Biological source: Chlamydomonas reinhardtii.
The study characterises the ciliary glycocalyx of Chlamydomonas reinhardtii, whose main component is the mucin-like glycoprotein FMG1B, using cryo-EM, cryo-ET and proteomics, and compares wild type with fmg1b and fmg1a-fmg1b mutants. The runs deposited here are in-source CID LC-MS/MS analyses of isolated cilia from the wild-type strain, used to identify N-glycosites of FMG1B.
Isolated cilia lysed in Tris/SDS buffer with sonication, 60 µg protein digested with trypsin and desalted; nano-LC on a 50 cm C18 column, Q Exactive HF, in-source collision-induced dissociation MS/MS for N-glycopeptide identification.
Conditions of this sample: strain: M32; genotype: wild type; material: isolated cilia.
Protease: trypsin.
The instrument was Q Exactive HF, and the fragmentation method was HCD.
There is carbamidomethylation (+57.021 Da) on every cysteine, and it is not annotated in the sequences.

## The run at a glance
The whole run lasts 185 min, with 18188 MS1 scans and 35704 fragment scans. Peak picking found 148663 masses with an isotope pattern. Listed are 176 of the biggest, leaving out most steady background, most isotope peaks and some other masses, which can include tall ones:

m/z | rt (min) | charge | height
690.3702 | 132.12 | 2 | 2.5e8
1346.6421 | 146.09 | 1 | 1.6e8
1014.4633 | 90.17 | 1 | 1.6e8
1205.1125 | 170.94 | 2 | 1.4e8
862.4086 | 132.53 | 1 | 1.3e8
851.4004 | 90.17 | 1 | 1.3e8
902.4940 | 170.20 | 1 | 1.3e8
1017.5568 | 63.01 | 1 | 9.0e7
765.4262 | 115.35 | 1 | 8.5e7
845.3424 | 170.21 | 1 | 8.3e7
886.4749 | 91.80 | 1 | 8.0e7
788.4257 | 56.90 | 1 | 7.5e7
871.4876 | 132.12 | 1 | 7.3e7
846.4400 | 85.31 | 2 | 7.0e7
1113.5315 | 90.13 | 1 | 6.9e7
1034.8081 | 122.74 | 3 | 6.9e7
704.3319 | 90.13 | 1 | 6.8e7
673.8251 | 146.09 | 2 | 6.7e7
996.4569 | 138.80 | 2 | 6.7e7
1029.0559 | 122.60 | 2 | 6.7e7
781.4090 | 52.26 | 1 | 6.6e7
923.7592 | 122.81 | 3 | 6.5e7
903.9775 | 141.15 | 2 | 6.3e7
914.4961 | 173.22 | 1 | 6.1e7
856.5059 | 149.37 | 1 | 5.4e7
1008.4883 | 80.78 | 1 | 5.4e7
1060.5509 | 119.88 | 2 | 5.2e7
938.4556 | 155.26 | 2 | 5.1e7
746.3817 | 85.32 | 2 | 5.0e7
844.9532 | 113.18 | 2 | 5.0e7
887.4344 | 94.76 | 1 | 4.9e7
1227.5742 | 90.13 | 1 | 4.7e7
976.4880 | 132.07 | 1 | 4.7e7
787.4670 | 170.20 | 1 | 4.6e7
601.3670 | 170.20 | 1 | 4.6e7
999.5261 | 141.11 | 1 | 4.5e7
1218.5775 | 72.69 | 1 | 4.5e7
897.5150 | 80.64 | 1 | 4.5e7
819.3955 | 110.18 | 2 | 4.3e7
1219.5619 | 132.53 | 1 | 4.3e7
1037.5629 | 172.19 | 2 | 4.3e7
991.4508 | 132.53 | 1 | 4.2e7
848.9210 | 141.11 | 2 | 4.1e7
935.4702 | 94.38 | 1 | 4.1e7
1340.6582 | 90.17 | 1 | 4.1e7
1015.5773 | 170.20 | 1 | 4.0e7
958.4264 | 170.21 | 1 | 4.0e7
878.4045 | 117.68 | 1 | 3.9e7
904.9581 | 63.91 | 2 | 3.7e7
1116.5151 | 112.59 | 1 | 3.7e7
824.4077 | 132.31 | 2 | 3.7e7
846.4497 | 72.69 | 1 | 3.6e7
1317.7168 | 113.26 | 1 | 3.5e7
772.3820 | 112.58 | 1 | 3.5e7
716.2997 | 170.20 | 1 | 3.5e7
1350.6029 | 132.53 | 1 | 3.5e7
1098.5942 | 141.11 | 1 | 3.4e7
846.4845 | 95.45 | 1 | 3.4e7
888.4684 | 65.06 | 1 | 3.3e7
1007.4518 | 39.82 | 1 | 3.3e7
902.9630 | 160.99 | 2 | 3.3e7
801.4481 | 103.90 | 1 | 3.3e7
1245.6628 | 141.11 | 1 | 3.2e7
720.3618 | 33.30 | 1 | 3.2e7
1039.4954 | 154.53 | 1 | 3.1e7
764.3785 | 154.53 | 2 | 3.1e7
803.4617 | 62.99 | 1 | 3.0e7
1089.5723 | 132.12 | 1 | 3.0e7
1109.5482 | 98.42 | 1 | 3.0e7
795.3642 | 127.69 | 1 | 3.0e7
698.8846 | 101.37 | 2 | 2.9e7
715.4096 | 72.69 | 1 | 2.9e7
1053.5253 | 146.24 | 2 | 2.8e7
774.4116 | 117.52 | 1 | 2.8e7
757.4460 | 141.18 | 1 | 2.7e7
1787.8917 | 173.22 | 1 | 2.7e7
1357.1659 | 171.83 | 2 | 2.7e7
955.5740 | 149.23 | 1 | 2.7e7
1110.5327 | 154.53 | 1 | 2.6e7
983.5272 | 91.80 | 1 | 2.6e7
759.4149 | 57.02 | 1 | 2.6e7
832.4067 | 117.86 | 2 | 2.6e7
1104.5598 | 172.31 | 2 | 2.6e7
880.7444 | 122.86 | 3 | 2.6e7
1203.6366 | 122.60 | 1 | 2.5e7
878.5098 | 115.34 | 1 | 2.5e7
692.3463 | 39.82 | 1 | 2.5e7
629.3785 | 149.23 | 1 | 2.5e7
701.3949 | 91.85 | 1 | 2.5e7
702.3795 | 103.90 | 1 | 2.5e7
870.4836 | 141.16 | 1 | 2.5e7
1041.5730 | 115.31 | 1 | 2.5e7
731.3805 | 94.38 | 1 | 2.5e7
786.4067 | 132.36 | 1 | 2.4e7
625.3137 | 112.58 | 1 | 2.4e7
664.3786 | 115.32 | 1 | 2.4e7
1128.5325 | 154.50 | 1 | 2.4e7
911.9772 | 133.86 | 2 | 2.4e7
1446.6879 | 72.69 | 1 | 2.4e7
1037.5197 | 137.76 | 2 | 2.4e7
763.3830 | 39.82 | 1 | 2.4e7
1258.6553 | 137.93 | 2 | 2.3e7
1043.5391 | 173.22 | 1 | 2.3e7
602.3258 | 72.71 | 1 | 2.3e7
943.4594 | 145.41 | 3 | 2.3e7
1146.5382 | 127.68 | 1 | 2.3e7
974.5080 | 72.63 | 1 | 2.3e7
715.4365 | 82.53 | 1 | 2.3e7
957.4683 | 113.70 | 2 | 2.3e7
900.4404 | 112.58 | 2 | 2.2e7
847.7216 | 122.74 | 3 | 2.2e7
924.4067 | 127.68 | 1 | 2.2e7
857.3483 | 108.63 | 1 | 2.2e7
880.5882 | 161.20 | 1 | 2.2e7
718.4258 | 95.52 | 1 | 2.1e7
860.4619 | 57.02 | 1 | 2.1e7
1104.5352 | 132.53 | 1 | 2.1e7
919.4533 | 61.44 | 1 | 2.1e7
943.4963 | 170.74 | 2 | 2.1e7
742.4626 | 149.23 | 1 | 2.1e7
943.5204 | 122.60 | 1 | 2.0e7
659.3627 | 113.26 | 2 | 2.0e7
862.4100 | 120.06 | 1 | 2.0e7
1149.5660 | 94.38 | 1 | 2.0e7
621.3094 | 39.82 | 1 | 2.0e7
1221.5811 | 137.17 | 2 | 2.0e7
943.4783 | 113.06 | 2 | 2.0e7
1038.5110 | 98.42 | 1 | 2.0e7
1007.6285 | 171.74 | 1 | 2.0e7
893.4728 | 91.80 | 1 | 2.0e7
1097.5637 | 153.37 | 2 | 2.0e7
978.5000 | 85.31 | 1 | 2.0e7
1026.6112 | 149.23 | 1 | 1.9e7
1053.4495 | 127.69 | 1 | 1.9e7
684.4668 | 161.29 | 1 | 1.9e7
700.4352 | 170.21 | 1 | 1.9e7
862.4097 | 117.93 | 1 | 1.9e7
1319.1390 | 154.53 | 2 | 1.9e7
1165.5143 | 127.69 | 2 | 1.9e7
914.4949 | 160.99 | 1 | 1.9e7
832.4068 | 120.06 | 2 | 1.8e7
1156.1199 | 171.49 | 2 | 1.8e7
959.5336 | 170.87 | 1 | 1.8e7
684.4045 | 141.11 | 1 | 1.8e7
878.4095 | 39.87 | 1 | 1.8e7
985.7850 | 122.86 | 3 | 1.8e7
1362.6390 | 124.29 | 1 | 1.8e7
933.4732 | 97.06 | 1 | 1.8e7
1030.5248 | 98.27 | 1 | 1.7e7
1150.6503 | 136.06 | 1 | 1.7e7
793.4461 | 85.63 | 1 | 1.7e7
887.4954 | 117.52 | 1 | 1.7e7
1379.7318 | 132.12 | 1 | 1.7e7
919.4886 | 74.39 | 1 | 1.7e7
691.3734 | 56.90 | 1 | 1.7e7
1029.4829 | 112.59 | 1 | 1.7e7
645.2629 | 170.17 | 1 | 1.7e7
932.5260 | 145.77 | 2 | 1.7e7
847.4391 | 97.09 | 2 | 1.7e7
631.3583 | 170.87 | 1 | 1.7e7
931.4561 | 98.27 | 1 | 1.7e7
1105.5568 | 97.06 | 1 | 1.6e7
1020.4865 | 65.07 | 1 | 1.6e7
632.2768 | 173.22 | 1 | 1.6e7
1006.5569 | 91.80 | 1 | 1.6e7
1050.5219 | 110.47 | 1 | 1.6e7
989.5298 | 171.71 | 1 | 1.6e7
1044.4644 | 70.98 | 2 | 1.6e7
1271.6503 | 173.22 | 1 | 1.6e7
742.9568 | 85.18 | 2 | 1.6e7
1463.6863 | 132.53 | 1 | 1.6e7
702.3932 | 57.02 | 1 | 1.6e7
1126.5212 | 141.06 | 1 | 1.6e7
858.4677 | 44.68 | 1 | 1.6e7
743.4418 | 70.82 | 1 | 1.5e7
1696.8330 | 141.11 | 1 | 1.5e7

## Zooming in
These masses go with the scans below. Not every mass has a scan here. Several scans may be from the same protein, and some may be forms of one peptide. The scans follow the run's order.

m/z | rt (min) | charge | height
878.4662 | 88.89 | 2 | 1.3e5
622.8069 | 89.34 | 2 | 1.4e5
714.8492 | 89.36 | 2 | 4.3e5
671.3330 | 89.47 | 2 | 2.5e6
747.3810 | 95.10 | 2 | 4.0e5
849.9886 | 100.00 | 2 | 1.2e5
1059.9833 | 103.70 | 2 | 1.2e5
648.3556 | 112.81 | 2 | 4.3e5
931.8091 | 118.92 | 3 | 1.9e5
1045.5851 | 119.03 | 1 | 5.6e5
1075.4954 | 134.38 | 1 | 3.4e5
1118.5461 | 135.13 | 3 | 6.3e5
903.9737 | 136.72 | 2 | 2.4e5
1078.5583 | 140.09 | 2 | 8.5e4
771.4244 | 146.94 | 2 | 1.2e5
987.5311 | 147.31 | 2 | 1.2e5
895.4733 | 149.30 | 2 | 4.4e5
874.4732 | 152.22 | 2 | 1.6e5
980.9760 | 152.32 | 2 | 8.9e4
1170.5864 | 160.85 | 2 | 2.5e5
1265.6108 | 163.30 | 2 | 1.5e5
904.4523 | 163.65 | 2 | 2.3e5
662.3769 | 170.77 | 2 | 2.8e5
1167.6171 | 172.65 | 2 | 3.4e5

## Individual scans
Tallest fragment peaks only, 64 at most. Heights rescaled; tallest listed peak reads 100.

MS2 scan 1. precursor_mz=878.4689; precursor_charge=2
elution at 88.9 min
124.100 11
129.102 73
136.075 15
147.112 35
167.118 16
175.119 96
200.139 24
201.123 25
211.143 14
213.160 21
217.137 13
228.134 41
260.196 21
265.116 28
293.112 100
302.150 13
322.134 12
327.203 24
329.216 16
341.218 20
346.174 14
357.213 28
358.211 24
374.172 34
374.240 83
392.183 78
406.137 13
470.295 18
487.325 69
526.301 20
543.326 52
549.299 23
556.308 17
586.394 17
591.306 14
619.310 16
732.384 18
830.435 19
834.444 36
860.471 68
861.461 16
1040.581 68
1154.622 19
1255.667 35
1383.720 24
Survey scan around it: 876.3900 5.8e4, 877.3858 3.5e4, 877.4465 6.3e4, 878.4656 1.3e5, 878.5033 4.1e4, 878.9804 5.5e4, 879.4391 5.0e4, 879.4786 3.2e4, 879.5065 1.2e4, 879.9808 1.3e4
Interpreted peaks:
ion	m/z
y1	175.119
y5	543.326
y8	830.435
y10	1040.581
y11	1154.622
y12	1255.667
y14	1383.720
y5-17	526.301
Best match: KMIGATNPLASEPGTIR - 0.90

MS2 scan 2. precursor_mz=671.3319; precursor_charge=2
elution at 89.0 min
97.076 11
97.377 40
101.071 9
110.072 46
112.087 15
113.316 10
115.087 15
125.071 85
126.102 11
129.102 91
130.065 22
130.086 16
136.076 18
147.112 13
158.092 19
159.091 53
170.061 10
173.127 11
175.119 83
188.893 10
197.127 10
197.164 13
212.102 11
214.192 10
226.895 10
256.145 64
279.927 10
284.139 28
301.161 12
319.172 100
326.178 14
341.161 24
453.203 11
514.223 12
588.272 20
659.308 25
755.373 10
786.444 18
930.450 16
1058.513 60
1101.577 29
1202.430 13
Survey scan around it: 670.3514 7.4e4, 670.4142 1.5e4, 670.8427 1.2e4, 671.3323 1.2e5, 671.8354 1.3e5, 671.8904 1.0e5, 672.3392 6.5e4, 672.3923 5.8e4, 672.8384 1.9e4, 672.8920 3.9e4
Interpreted peaks:
ion	m/z
y1	175.119
y3	319.172
y6	588.272
y7	659.308
y10	930.450
y12	1058.513
b2	284.139
b3	341.161
y1-17	158.092
y3-18	301.161
y5-17	514.223
y8-17	755.373
a2	256.145
immonium R-17	112.087
immonium W	159.091
Best match: PWGAGTLAGPDGSR - 0.99

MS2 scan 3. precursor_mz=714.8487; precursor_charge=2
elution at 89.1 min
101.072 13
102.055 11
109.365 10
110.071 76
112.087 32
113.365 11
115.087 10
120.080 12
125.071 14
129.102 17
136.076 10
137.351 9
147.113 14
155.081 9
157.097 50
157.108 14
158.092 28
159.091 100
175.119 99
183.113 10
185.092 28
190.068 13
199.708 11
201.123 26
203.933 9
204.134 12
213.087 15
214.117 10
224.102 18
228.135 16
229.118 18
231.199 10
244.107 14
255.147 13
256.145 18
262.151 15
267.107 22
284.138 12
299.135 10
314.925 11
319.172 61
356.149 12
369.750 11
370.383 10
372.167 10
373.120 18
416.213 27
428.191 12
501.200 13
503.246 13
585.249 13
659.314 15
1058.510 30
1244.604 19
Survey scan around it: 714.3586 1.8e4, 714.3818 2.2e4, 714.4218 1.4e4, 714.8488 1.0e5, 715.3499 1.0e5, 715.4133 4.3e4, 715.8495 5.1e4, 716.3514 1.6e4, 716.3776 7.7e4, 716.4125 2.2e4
Compared with scan 2, this peptide measures about 87.03 Da heavier. The peaks in common include that scan's y1, y3, y7 and y12. Shifted by that mass: scan 2's b3 to 428.191 (b4 here).
Interpreted peaks:
ion	m/z
y1	175.119
y2	262.151
y3	319.172
y7	659.314
y12	1058.510
y13	1244.604
b2	185.092
b4	428.191
y1-18	157.108
y1-17	158.092
a2	157.097
int GP	155.081
int PD	213.087
int WG	244.107
int PW-28	256.145
int PW	284.138
int WGAG	372.167
immonium R-17	112.087
immonium W	159.091
Best match: SPWGAGTLAGPDGSR - 0.99

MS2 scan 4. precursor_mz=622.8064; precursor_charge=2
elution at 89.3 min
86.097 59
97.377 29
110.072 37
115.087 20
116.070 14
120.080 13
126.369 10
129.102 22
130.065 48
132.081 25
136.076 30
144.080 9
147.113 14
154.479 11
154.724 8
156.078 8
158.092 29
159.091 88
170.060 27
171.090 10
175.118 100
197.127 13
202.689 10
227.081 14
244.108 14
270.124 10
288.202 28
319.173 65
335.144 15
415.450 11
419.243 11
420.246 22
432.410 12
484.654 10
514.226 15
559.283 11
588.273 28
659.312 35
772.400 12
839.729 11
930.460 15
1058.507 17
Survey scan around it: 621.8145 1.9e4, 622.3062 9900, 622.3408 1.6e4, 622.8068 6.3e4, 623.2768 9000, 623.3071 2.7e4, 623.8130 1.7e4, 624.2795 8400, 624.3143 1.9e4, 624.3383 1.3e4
Against scan 2, the neutral mass is about 97.05 Da lighter. Shared peaks include that scan's y1, y3, y6, y7, y10 and y12. Moved by the same mass: that scan's b3 to 244.108 (b2 here).
Interpreted peaks:
ion	m/z
y1	175.118
y3	319.173
y6	588.273
y7	659.312
y8	772.400
y10	930.460
y12	1058.507
b2	244.108
y1-17	158.092
y5-17	514.226
immonium L/I	86.097
immonium W	159.091
Best match: WGAGTLAGPDGSR - 0.99

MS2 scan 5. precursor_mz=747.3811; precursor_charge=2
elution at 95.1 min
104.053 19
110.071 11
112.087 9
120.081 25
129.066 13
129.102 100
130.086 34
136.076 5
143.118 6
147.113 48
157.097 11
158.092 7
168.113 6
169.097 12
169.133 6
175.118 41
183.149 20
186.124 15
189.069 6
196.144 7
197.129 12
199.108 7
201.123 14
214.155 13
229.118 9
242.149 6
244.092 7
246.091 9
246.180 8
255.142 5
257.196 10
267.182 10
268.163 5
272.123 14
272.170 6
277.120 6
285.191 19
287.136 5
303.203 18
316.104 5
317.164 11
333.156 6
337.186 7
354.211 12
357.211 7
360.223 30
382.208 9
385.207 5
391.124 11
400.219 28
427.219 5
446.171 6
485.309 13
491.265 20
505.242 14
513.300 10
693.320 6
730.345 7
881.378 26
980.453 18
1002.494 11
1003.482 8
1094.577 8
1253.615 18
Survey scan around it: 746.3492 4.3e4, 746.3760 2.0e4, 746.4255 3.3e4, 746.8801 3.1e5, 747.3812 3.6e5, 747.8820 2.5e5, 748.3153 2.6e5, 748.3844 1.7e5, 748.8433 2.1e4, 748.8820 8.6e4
Interpreted peaks:
ion	m/z
y1	147.113
y2	246.180
y3	303.203
y4	360.223
y5	491.265
y7	693.320
y9	881.378
y10	980.453
b2	186.124
b3	285.191
b4	400.219
b5	513.300
b10	1002.494
y1-18	129.102
y1-17	130.086
b2-18	168.113
b2-17	169.097
b3-18	267.182
b3-17	268.163
b4-18	382.208
a3	257.196
a5	485.309
int GV	157.097
int GM	189.069
int DI-28	201.123
int DI	229.118
int MGG	246.091
int GVD	272.123
int GVDI	385.207
immonium M	104.053
Best match: KGVDIVGMSDMGGVK at M+1 - 0.99

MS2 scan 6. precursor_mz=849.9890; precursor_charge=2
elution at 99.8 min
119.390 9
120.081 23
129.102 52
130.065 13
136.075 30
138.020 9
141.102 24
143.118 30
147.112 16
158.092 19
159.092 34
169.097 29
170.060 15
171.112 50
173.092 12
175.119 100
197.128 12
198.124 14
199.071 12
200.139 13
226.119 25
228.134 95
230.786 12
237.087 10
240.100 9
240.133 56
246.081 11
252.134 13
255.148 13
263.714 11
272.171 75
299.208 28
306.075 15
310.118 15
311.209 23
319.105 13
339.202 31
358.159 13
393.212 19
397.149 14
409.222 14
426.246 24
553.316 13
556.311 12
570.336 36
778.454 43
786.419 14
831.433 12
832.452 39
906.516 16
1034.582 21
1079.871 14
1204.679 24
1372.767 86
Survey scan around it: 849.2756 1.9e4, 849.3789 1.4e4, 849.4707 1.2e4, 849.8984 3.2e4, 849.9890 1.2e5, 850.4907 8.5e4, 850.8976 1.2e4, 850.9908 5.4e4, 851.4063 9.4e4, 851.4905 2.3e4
Interpreted peaks:
ion	m/z
y1	175.119
y2	272.171
y4	426.246
y8	778.454
y9	906.516
y10	1034.582
y12	1204.679
y14	1372.767
b2	171.112
b3	228.134
y1-17	158.092
y2-17	255.148
y4-17	409.222
a2	143.118
a3	200.139
int PA-28	141.102
int PA	169.097
int VP	197.128
int QP-28	198.124
int QP	226.119
int PAA	240.133
int PGP	252.134
int VPAA	339.202
Best match: VAGVPAAVQQPALAPGPR - 0.99

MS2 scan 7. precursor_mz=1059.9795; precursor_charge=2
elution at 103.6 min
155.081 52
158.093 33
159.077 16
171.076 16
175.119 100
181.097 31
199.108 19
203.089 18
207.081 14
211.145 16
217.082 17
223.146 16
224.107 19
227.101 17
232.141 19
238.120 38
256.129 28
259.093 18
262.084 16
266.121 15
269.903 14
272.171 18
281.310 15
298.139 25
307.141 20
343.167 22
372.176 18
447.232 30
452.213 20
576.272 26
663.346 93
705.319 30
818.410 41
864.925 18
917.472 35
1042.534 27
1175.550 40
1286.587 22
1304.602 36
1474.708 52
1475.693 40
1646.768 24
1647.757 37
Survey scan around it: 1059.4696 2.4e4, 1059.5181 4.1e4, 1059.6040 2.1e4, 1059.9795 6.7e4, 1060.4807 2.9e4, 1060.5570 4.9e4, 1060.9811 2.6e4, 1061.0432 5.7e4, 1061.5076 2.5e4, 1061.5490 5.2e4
Interpreted peaks:
ion	m/z
y1	175.119
y2	232.141
y4	447.232
y5	576.272
y6	705.319
y7	818.410
y8	917.472
y10	1175.550
y11	1304.602
y13	1474.708
y15	1646.768
b2	155.081
b3	256.129
b4	343.167
y1-17	158.093
y11-18	1286.587
b3-18	238.120
int PT-18	181.097
int PT	199.108
int SE	217.082
int EE	259.093
int LEE	372.176
Best match: GPTSEGDGLEEEVLEEQSGR at M+1 - 0.99

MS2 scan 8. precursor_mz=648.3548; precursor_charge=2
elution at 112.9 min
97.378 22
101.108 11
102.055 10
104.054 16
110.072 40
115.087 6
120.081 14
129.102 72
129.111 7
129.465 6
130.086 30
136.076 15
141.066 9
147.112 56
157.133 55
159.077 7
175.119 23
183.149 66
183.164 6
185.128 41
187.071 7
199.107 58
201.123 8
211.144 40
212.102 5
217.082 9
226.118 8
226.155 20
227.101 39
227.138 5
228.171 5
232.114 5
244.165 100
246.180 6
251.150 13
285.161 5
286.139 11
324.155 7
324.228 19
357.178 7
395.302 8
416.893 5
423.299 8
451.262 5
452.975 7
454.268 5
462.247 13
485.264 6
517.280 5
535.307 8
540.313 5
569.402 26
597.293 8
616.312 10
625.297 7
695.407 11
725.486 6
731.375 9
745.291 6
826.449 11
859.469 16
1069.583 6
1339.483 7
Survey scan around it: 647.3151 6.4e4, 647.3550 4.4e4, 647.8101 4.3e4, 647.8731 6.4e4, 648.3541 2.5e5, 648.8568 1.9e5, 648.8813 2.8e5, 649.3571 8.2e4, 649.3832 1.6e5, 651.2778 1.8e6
Interpreted peaks:
ion	m/z
y1	147.112
y2	244.165
y5	517.280
y7	731.375
y8	859.469
y10^2+	535.307
b2	227.101
b3	324.155
y1-18	129.102
y1-17	130.086
y2-18	226.155
y2-17	227.138
a2	199.107
int DVA	286.139
int DVAA	357.178
int PIKD	454.268
immonium K	101.108
immonium E	102.055
immonium M	104.054
Best match: PEPIKDVAAMPK - 0.99

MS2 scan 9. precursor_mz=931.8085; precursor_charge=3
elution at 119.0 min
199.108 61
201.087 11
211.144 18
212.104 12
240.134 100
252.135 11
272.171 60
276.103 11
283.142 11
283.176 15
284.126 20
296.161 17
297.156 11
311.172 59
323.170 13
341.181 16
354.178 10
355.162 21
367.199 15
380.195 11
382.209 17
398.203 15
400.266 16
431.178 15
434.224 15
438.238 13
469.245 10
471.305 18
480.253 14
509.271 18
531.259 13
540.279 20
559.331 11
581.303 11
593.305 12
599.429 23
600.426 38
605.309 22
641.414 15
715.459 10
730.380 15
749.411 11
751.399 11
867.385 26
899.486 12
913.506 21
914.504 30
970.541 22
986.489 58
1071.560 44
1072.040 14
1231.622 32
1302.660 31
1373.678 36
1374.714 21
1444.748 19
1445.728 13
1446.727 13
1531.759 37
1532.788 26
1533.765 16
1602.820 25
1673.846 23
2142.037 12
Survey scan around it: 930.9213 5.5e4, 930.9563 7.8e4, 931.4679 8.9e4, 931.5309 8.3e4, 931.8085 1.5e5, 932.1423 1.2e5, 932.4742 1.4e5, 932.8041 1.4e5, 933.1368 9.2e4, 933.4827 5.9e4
Interpreted peaks:
ion	m/z
y2	272.171
y3	400.266
y4	471.305
y6	641.414
y8	899.486
y9	970.541
y10	1071.560
y11	1231.622
y12	1302.660
y13	1373.678
y14	1444.748
y15	1531.759
y16	1602.820
y17	1673.846
y23	2142.037
b3	240.134
b4	341.181
b5	438.238
b6	509.271
b4-18	323.170
b9-18	730.380
int PT	199.108
int AE	201.087
int PTP	296.161
int PAAG	297.156
int PAAA	311.172
int APTP	367.199
int PAAGT	398.203
int TAEE	431.178
int PAAGTA	469.245
Best match: AAPTPAAAPAAGTAAASAAACTAEEAVAKPR at M+1 - 0.99

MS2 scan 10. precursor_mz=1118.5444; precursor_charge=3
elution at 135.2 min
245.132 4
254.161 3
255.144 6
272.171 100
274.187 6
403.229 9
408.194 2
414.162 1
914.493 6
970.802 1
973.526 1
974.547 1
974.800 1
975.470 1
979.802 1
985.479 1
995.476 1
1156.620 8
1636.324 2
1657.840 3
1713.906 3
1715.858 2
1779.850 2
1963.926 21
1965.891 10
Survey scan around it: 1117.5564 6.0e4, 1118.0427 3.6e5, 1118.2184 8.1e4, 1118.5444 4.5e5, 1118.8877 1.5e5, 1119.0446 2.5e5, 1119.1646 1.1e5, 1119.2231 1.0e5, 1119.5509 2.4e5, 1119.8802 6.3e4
Interpreted peaks:
ion	m/z
y2	272.171
y2-18	254.161
y2-17	255.144
Best match: TKEPGSGGEPLYQQIAMTLHEAEM[Oxidation]ADPALPR - 0.30; alternatively TKEPGSGGEPLYQQIAM[Oxidation]TLHEAEMADPALPR - 0.20

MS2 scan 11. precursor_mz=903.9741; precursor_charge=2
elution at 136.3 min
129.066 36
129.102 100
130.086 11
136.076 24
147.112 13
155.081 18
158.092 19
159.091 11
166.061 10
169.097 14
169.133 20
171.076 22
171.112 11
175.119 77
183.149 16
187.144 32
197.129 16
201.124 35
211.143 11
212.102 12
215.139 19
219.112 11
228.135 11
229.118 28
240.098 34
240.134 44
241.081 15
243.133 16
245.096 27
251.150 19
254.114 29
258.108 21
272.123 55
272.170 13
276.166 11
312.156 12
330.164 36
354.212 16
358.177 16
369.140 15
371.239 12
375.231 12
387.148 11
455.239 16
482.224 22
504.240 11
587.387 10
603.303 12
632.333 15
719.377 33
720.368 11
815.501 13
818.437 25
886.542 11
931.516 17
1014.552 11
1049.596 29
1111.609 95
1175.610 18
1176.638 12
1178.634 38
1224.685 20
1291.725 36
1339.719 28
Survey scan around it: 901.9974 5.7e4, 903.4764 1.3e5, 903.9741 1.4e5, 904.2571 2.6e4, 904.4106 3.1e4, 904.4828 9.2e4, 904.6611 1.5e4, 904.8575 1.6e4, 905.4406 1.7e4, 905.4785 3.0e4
Interpreted peaks:
ion	m/z
y1	175.119
y3	371.239
y6	632.333
y7	719.377
y8	818.437
y9	931.516
y11	1175.610
y1-17	158.092
y3-17	354.212
y10-64	1014.552
y11-64	1111.609
y12-64	1224.685
y13-64	1339.719
b2-18	171.076
b3-18	272.123
int TID-18	312.156
int TID	330.164
int LPM[Oxidation]	358.177
Best match: STTIDLPM[Oxidation]LVSSSSPVR at M+1 - 0.90

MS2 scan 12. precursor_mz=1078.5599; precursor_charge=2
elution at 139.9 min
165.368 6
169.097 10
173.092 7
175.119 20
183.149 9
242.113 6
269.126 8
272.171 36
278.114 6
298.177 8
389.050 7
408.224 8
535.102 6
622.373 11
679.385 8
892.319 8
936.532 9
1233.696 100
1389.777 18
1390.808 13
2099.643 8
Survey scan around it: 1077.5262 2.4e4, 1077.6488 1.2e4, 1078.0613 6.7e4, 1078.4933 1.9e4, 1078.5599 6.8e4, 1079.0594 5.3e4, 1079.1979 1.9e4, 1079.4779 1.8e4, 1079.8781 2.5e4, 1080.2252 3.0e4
Interpreted peaks:
ion	m/z
y1	175.119
y2	272.171
y6	622.373
y7	679.385
y10	936.532
y13	1233.696
y15	1389.777
b2	173.092
int YGG	278.114
int PSL	298.177
Best match: ATYGGAGGMGVPSLGSLGPPGVPR at M+1 - 0.90

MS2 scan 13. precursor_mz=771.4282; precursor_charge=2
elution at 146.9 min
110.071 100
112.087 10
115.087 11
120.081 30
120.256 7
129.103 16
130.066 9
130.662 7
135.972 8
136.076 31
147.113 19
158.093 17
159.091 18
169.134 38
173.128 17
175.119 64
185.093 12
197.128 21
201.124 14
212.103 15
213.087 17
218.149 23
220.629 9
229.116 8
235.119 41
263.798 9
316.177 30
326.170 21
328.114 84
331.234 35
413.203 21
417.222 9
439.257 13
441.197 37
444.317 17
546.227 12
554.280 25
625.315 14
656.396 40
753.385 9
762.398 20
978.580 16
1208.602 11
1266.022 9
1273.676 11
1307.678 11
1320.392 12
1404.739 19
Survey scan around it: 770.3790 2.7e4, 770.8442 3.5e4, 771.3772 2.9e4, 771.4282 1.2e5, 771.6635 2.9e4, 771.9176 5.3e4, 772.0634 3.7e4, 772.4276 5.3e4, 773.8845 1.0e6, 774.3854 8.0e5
Interpreted peaks:
ion	m/z
y1	147.113
y2	218.149
y3	331.234
b2	229.116
b3	326.170
b4	413.203
y1-18	129.103
b12-17	1307.678
a2	201.124
Best match: EVPSVLKAEEEIAK - 0.60

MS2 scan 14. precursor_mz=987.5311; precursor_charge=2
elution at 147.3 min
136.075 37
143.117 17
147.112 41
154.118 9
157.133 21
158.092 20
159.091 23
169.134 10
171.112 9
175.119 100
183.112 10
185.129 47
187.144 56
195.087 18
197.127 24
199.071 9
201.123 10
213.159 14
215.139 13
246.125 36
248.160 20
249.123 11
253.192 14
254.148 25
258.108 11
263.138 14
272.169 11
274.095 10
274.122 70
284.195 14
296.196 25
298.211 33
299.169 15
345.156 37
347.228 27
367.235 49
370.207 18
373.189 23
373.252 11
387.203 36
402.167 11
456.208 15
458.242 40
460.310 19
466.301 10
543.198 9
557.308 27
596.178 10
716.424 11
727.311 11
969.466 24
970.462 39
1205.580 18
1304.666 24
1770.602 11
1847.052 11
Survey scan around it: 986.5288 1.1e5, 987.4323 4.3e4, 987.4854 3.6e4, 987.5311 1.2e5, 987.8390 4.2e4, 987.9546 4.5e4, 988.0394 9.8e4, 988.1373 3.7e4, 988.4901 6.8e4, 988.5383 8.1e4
Interpreted peaks:
ion	m/z
y1	147.112
y2	248.160
y3	347.228
y4	460.310
y7	716.424
y12	1205.580
y13	1304.666
b2	185.129
b3	298.211
b4	458.242
a2	157.133
int GEA	258.108
int ANI	299.169
int ALC	345.156
int AANI	370.207
int CLV	373.189
int LCL	387.203
Best match: LALCLVVSDTGEAANIVTK - 0.98

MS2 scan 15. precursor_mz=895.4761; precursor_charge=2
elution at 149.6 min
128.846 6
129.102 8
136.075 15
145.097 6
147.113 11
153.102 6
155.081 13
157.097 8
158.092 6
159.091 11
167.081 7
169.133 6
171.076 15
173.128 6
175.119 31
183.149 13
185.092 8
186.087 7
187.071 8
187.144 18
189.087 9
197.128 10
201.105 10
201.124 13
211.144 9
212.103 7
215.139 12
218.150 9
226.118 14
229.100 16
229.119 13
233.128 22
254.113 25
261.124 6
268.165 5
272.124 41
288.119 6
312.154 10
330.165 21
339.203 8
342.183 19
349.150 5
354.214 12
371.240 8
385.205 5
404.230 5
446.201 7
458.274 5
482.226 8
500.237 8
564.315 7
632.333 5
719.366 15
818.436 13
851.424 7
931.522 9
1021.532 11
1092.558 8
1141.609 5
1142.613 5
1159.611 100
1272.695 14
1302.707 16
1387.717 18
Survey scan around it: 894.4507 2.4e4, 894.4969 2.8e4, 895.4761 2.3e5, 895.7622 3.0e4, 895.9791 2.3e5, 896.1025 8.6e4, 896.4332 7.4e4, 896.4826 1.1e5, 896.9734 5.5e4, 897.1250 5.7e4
Interpreted peaks:
ion	m/z
y1	175.119
y3	371.240
y4	458.274
y6	632.333
y7	719.366
y8	818.436
y9	931.522
y11	1159.611
y12	1272.695
y13	1387.717
b2	189.087
y1-17	158.092
y3-17	354.214
y11-18	1141.609
b2-18	171.076
b3-18	272.124
b4-18	385.205
b5-18	500.237
int SP-28	157.097
int SP-18	167.081
int PV-28	169.133
int LP-28	183.149
int SP	185.092
int TI-28	187.144
int PV	197.128
int PM-28	201.105
int ID-28	201.124
int LP	211.144
int TI	215.139
int PM	229.100
int ID	229.119
int TID-18	312.154
int TID	330.165
int LPM	342.183
y11-18 13C	1142.613
Best match: STTIDLPMLVSSSSPVR - 0.99

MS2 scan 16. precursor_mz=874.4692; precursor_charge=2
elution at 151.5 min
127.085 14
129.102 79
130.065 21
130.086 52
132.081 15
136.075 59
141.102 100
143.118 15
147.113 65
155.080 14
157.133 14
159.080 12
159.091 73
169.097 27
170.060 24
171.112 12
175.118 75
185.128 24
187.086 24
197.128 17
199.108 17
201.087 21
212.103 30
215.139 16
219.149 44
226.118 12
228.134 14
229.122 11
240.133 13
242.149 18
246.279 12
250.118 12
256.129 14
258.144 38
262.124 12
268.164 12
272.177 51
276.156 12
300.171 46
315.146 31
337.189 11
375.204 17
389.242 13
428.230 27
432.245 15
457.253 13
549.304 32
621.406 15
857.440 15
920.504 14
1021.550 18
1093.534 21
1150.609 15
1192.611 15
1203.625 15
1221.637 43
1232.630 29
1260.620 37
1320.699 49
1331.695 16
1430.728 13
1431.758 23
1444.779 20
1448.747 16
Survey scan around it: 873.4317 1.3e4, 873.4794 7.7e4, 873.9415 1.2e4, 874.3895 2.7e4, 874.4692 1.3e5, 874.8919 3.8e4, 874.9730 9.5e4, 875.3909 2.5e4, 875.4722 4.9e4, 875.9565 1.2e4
Interpreted peaks:
ion	m/z
y1	147.113
y2	276.156
y3	389.242
y8	920.504
y9	1021.550
y10	1150.609
y11	1221.637
y12	1320.699
y13	1448.747
b2	300.171
b3	428.230
b11	1260.620
y1-18	129.102
y1-17	130.086
y2-18	258.144
y11-18	1203.625
y13-18	1430.728
y13-17	1431.758
a2	272.177
a11	1232.630
immonium W	159.091
Best match: IWQVAETLPAEVLEK plus a sodium ion in place of a proton (+21.982 Da), site not determined - 0.90

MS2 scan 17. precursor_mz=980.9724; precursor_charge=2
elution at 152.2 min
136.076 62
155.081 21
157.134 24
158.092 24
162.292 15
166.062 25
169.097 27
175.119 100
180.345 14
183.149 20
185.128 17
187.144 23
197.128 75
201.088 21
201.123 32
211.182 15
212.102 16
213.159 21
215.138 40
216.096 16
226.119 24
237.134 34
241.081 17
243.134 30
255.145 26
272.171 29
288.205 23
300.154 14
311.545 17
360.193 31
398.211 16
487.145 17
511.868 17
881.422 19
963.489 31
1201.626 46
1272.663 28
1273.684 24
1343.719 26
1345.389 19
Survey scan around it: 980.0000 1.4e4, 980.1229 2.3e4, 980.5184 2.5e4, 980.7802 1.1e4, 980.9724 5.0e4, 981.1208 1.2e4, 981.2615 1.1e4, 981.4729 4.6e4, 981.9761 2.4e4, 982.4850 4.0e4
Interpreted peaks:
ion	m/z
y1	175.119
y2	288.205
y9	1201.626
y10	1272.663
b2	243.134
y1-17	158.092
a2	215.138
int PVY	360.193
immonium Y	136.076
Best match: IEEDMAAPVYVYYELR - 0.90

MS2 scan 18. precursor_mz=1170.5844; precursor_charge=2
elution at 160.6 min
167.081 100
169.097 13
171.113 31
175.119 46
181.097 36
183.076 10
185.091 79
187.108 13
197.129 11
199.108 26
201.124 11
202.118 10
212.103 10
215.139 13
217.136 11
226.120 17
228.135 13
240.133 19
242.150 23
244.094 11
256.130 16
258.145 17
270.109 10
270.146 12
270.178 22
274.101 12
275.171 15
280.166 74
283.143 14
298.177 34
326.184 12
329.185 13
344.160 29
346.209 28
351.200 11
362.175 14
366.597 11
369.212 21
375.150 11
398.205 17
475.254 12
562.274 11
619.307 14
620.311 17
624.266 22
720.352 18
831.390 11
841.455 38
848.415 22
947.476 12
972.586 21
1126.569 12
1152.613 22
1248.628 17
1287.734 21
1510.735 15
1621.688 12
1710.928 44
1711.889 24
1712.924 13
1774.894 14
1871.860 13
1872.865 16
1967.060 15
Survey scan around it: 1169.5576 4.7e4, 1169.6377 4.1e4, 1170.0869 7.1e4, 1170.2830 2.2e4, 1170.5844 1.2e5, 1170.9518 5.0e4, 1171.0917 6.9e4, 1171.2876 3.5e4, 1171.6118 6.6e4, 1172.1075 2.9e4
Interpreted peaks:
ion	m/z
y3	275.171
y4	346.209
y5	475.254
y6	562.274
y7	619.307
y8	720.352
y9	848.415
y10	947.476
y13	1248.628
y15	1510.735
y18	1871.860
b2	171.113
y2-17	201.124
y3-17	258.145
y4-17	329.185
y9-17	831.390
y7 13C	620.311
y18 13C	1872.865
Best match: AVPSLPTYFDMGLVQTGSEAGAK at M+1 - 0.95

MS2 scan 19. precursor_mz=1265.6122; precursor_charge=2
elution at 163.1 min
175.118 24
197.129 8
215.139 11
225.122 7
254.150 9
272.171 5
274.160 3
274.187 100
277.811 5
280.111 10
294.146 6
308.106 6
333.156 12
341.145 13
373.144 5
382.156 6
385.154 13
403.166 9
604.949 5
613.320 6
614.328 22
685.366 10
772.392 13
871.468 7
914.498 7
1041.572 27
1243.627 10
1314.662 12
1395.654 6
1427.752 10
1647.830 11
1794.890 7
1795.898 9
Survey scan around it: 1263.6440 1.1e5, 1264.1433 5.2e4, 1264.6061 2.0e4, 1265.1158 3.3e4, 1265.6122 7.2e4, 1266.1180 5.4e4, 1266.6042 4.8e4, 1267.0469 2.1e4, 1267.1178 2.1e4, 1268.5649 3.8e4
Interpreted peaks:
ion	m/z
y1	175.118
y2	274.187
y6	614.328
y7	685.366
y8	772.392
y9	871.468
y11	1041.572
y13	1243.627
y14	1314.662
y15	1427.752
y17	1647.830
y18	1794.890
b3	403.166
y13-18^2+	613.320
b2-18	225.122
b3-18	385.154
a2	215.139
int CF-28	280.111
int CF	308.106
int FGQ	333.156
int PAGD	341.145
y18 13C	1795.898
Best match: ELCFGQFGYLASDGIVSAPAGDVR at M+1 - 0.98

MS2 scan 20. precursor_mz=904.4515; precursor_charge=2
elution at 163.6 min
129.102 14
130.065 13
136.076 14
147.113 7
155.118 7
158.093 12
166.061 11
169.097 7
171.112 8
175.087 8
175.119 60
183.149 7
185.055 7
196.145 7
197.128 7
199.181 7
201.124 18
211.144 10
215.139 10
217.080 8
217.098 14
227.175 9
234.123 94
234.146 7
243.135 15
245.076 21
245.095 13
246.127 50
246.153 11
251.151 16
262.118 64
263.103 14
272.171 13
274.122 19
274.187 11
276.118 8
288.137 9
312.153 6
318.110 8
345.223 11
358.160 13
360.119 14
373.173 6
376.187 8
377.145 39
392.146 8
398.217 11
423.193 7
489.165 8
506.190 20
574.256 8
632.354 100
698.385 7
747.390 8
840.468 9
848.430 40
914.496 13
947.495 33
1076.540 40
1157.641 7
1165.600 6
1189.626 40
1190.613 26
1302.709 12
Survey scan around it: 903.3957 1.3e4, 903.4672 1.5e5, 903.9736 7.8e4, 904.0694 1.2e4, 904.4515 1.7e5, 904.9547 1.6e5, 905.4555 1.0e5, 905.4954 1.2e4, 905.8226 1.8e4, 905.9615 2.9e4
Interpreted peaks:
ion	m/z
y1	175.119
y2	246.153
y3	345.223
y6	632.354
y8	848.430
y9	947.495
y10	1076.540
y11	1189.626
y12	1302.709
b2	262.118
b3	377.145
b4	506.190
y1-17	158.093
b2-17	245.095
b3-17	360.119
b4-17	489.165
a2	234.123
int VA	171.112
int IL-28	199.181
int VT	201.124
int EI-28	215.139
int TD	217.080
int IL	227.175
int EI	243.135
int DE	245.076
int FD	263.103
int GVM	288.137
int DEI	358.160
int VTDG	373.173
int FDE	392.146
Best match: NFDEILEVTDGVMVAR - 0.99

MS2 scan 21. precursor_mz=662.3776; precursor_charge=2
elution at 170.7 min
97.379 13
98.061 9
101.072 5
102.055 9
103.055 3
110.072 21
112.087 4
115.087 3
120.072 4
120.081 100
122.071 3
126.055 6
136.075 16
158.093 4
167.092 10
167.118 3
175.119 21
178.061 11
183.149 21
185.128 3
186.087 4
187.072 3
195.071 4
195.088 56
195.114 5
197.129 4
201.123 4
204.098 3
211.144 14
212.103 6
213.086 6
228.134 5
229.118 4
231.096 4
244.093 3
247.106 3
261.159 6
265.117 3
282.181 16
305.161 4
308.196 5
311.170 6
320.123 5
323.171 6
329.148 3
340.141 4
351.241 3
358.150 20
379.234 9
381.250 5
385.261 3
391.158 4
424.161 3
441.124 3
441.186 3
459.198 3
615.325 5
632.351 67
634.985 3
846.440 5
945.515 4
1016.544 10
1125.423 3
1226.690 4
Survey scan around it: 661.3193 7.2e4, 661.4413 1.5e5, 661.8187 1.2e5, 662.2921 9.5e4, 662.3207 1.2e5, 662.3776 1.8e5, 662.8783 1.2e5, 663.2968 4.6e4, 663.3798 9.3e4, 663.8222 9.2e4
Interpreted peaks:
ion	m/z
y1	175.119
y5	632.351
y7	846.440
y8	945.515
y9	1016.544
y11	1226.690
b2	195.114
b3	308.196
b4	379.234
y1-17	158.093
y2-17	305.161
y5-17	615.325
a2	167.118
a4	351.241
int PLA	282.181
int PNV	311.170
int PLAV	381.250
immonium R-17	112.087
immonium F	120.081
Best match: PPLAVVDPNVFR - 0.99

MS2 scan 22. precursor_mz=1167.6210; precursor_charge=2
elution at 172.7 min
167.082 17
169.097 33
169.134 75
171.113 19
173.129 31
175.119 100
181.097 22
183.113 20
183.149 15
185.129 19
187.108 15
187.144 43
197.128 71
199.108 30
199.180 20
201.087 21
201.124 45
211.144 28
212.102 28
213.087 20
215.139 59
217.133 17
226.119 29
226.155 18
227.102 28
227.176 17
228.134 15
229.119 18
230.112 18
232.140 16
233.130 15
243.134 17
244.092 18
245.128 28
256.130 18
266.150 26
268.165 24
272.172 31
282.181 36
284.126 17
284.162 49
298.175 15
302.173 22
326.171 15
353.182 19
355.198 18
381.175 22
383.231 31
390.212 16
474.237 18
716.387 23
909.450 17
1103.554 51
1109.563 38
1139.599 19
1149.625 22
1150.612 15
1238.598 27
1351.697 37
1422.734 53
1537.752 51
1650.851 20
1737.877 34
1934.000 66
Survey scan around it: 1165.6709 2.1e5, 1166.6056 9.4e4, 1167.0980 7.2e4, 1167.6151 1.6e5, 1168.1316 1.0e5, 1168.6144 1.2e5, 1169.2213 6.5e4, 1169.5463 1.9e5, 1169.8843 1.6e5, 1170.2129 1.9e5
Interpreted peaks:
ion	m/z
y1	175.119
y2	232.140
y4	390.212
y8	909.450
y10	1109.563
y11	1238.598
y12	1351.697
y13	1422.734
y14	1537.752
y15	1650.851
y16	1737.877
y18	1934.000
b2	187.108
b2-18	169.097
b3-18	282.181
b4-18	383.231
int PVS-18	266.150
int PVS	284.162
int SIT	302.173
Best match: VSITPVSLDALESILENYSAGR - 0.99

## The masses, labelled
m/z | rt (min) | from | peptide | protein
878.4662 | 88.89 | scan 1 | KMIGATNPLASEPGTIR | Nucleoside diphosphate kinase (A8J9H8)
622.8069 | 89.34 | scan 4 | WGAGTLAGPDGSR | NAD(P)H dehydrogenase (quinone) (A8I0H0)
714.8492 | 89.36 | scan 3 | SPWGAGTLAGPDGSR | NAD(P)H dehydrogenase (quinone) (A8I0H0)
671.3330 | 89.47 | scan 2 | PWGAGTLAGPDGSR | NAD(P)H dehydrogenase (quinone) (A8I0H0)
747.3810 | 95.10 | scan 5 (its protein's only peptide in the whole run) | KGVDIVGMSDMGGVK at M+1 | Uncharacterized protein (A8JG73) (rests on one peptide)
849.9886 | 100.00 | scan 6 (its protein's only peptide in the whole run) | VAGVPAAVQQPALAPGPR | Uncharacterized protein (A0A2K3CQR7) (rests on one peptide)
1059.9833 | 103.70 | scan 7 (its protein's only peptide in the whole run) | GPTSEGDGLEEEVLEEQSGR at M+1 | Uncharacterized protein (A0A2K3CQR7) (rests on one peptide)
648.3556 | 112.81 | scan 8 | PEPIKDVAAMPK | Pyruvate kinase (A0A2K3DST4)
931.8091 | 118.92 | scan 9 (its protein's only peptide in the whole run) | AAPTPAAAPAAGTAAASAAACTAEEAVAKPR at M+1 | Uncharacterized protein (A0A2K3CQR7) (rests on one peptide)
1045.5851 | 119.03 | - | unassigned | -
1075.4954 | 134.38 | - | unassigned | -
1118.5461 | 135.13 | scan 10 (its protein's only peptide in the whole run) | TKEPGSGGEPLYQQIAMTLHEAEM[Oxidation]ADPALPR (only a guess) | pyruvate dehydrogenase (NADP(+)) (A0A2K3E1V3), if the peptide is right (rests on one peptide)
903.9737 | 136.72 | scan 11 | STTIDLPM[Oxidation]LVSSSSPVR at M+1 | Pyruvate kinase (A0A2K3DST4)
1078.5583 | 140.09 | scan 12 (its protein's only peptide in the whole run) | ATYGGAGGMGVPSLGSLGPPGVPR at M+1 | Uncharacterized protein (A0A2K3CQR7) (rests on one peptide)
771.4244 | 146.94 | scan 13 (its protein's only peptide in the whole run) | EVPSVLKAEEEIAK (uncertain) | Uncharacterized protein (A0A2K3D3I5), if the peptide is right (rests on one peptide)
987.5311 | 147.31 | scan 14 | LALCLVVSDTGEAANIVTK | Pyruvate kinase (A0A2K3DST4)
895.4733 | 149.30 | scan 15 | STTIDLPMLVSSSSPVR | Pyruvate kinase (A0A2K3DST4)
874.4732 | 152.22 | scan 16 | IWQVAETLPAEVLEK plus a sodium ion in place of a proton (+21.982 Da), site not determined | a variant or close relative of NAD(P)H dehydrogenase (quinone) (A8I0H0)
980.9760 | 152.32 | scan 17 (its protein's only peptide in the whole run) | IEEDMAAPVYVYYELR | ALA-interacting subunit (A0A2K3DPF9) (rests on one peptide)
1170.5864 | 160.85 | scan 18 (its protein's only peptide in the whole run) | AVPSLPTYFDMGLVQTGSEAGAK at M+1 | Uncharacterized protein (A0A2K3D9P4) (rests on one peptide)
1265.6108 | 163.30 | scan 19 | ELCFGQFGYLASDGIVSAPAGDVR at M+1 | Pyruvate kinase (A0A2K3DST4)
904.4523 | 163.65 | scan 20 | NFDEILEVTDGVMVAR | Pyruvate kinase (A0A2K3DST4)
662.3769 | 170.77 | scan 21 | PPLAVVDPNVFR | Flagellar associated protein (A0A2K3CS70)
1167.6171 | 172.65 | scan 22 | VSITPVSLDALESILENYSAGR | Flagellar associated protein (A0A2K3CS70)

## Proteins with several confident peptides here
- Scans 2, 3, 4 and 16: 4 peptides of NAD(P)H dehydrogenase (quinone) (CHLRE_10g456000v5, A8I0H0) or of its close relatives.
- Scans 6, 7, 9 and 12: 4 peptides of Uncharacterized protein (CHLRE_17g727550v5, A0A2K3CQR7). These scans cover residues 34-51, 1034-1064, 1658-1681 and 1843-1862 of its 1905 residues.
- Scans 8, 11, 14, 15, 19 and 20: 5 peptides of Pyruvate kinase (CHLRE_05g234700v5, A0A2K3DST4). These scans cover residues 1504-1519, 1700-1711, 1794-1810, 2199-2217 and 2238-2261 of its 2306 residues.
- Scans 21 and 22: 2 peptides of Flagellar associated protein (CHLRE_16g696050v5, A0A2K3CS70). These scans cover residues 51-72 and 1469-1480 of its 1690 residues.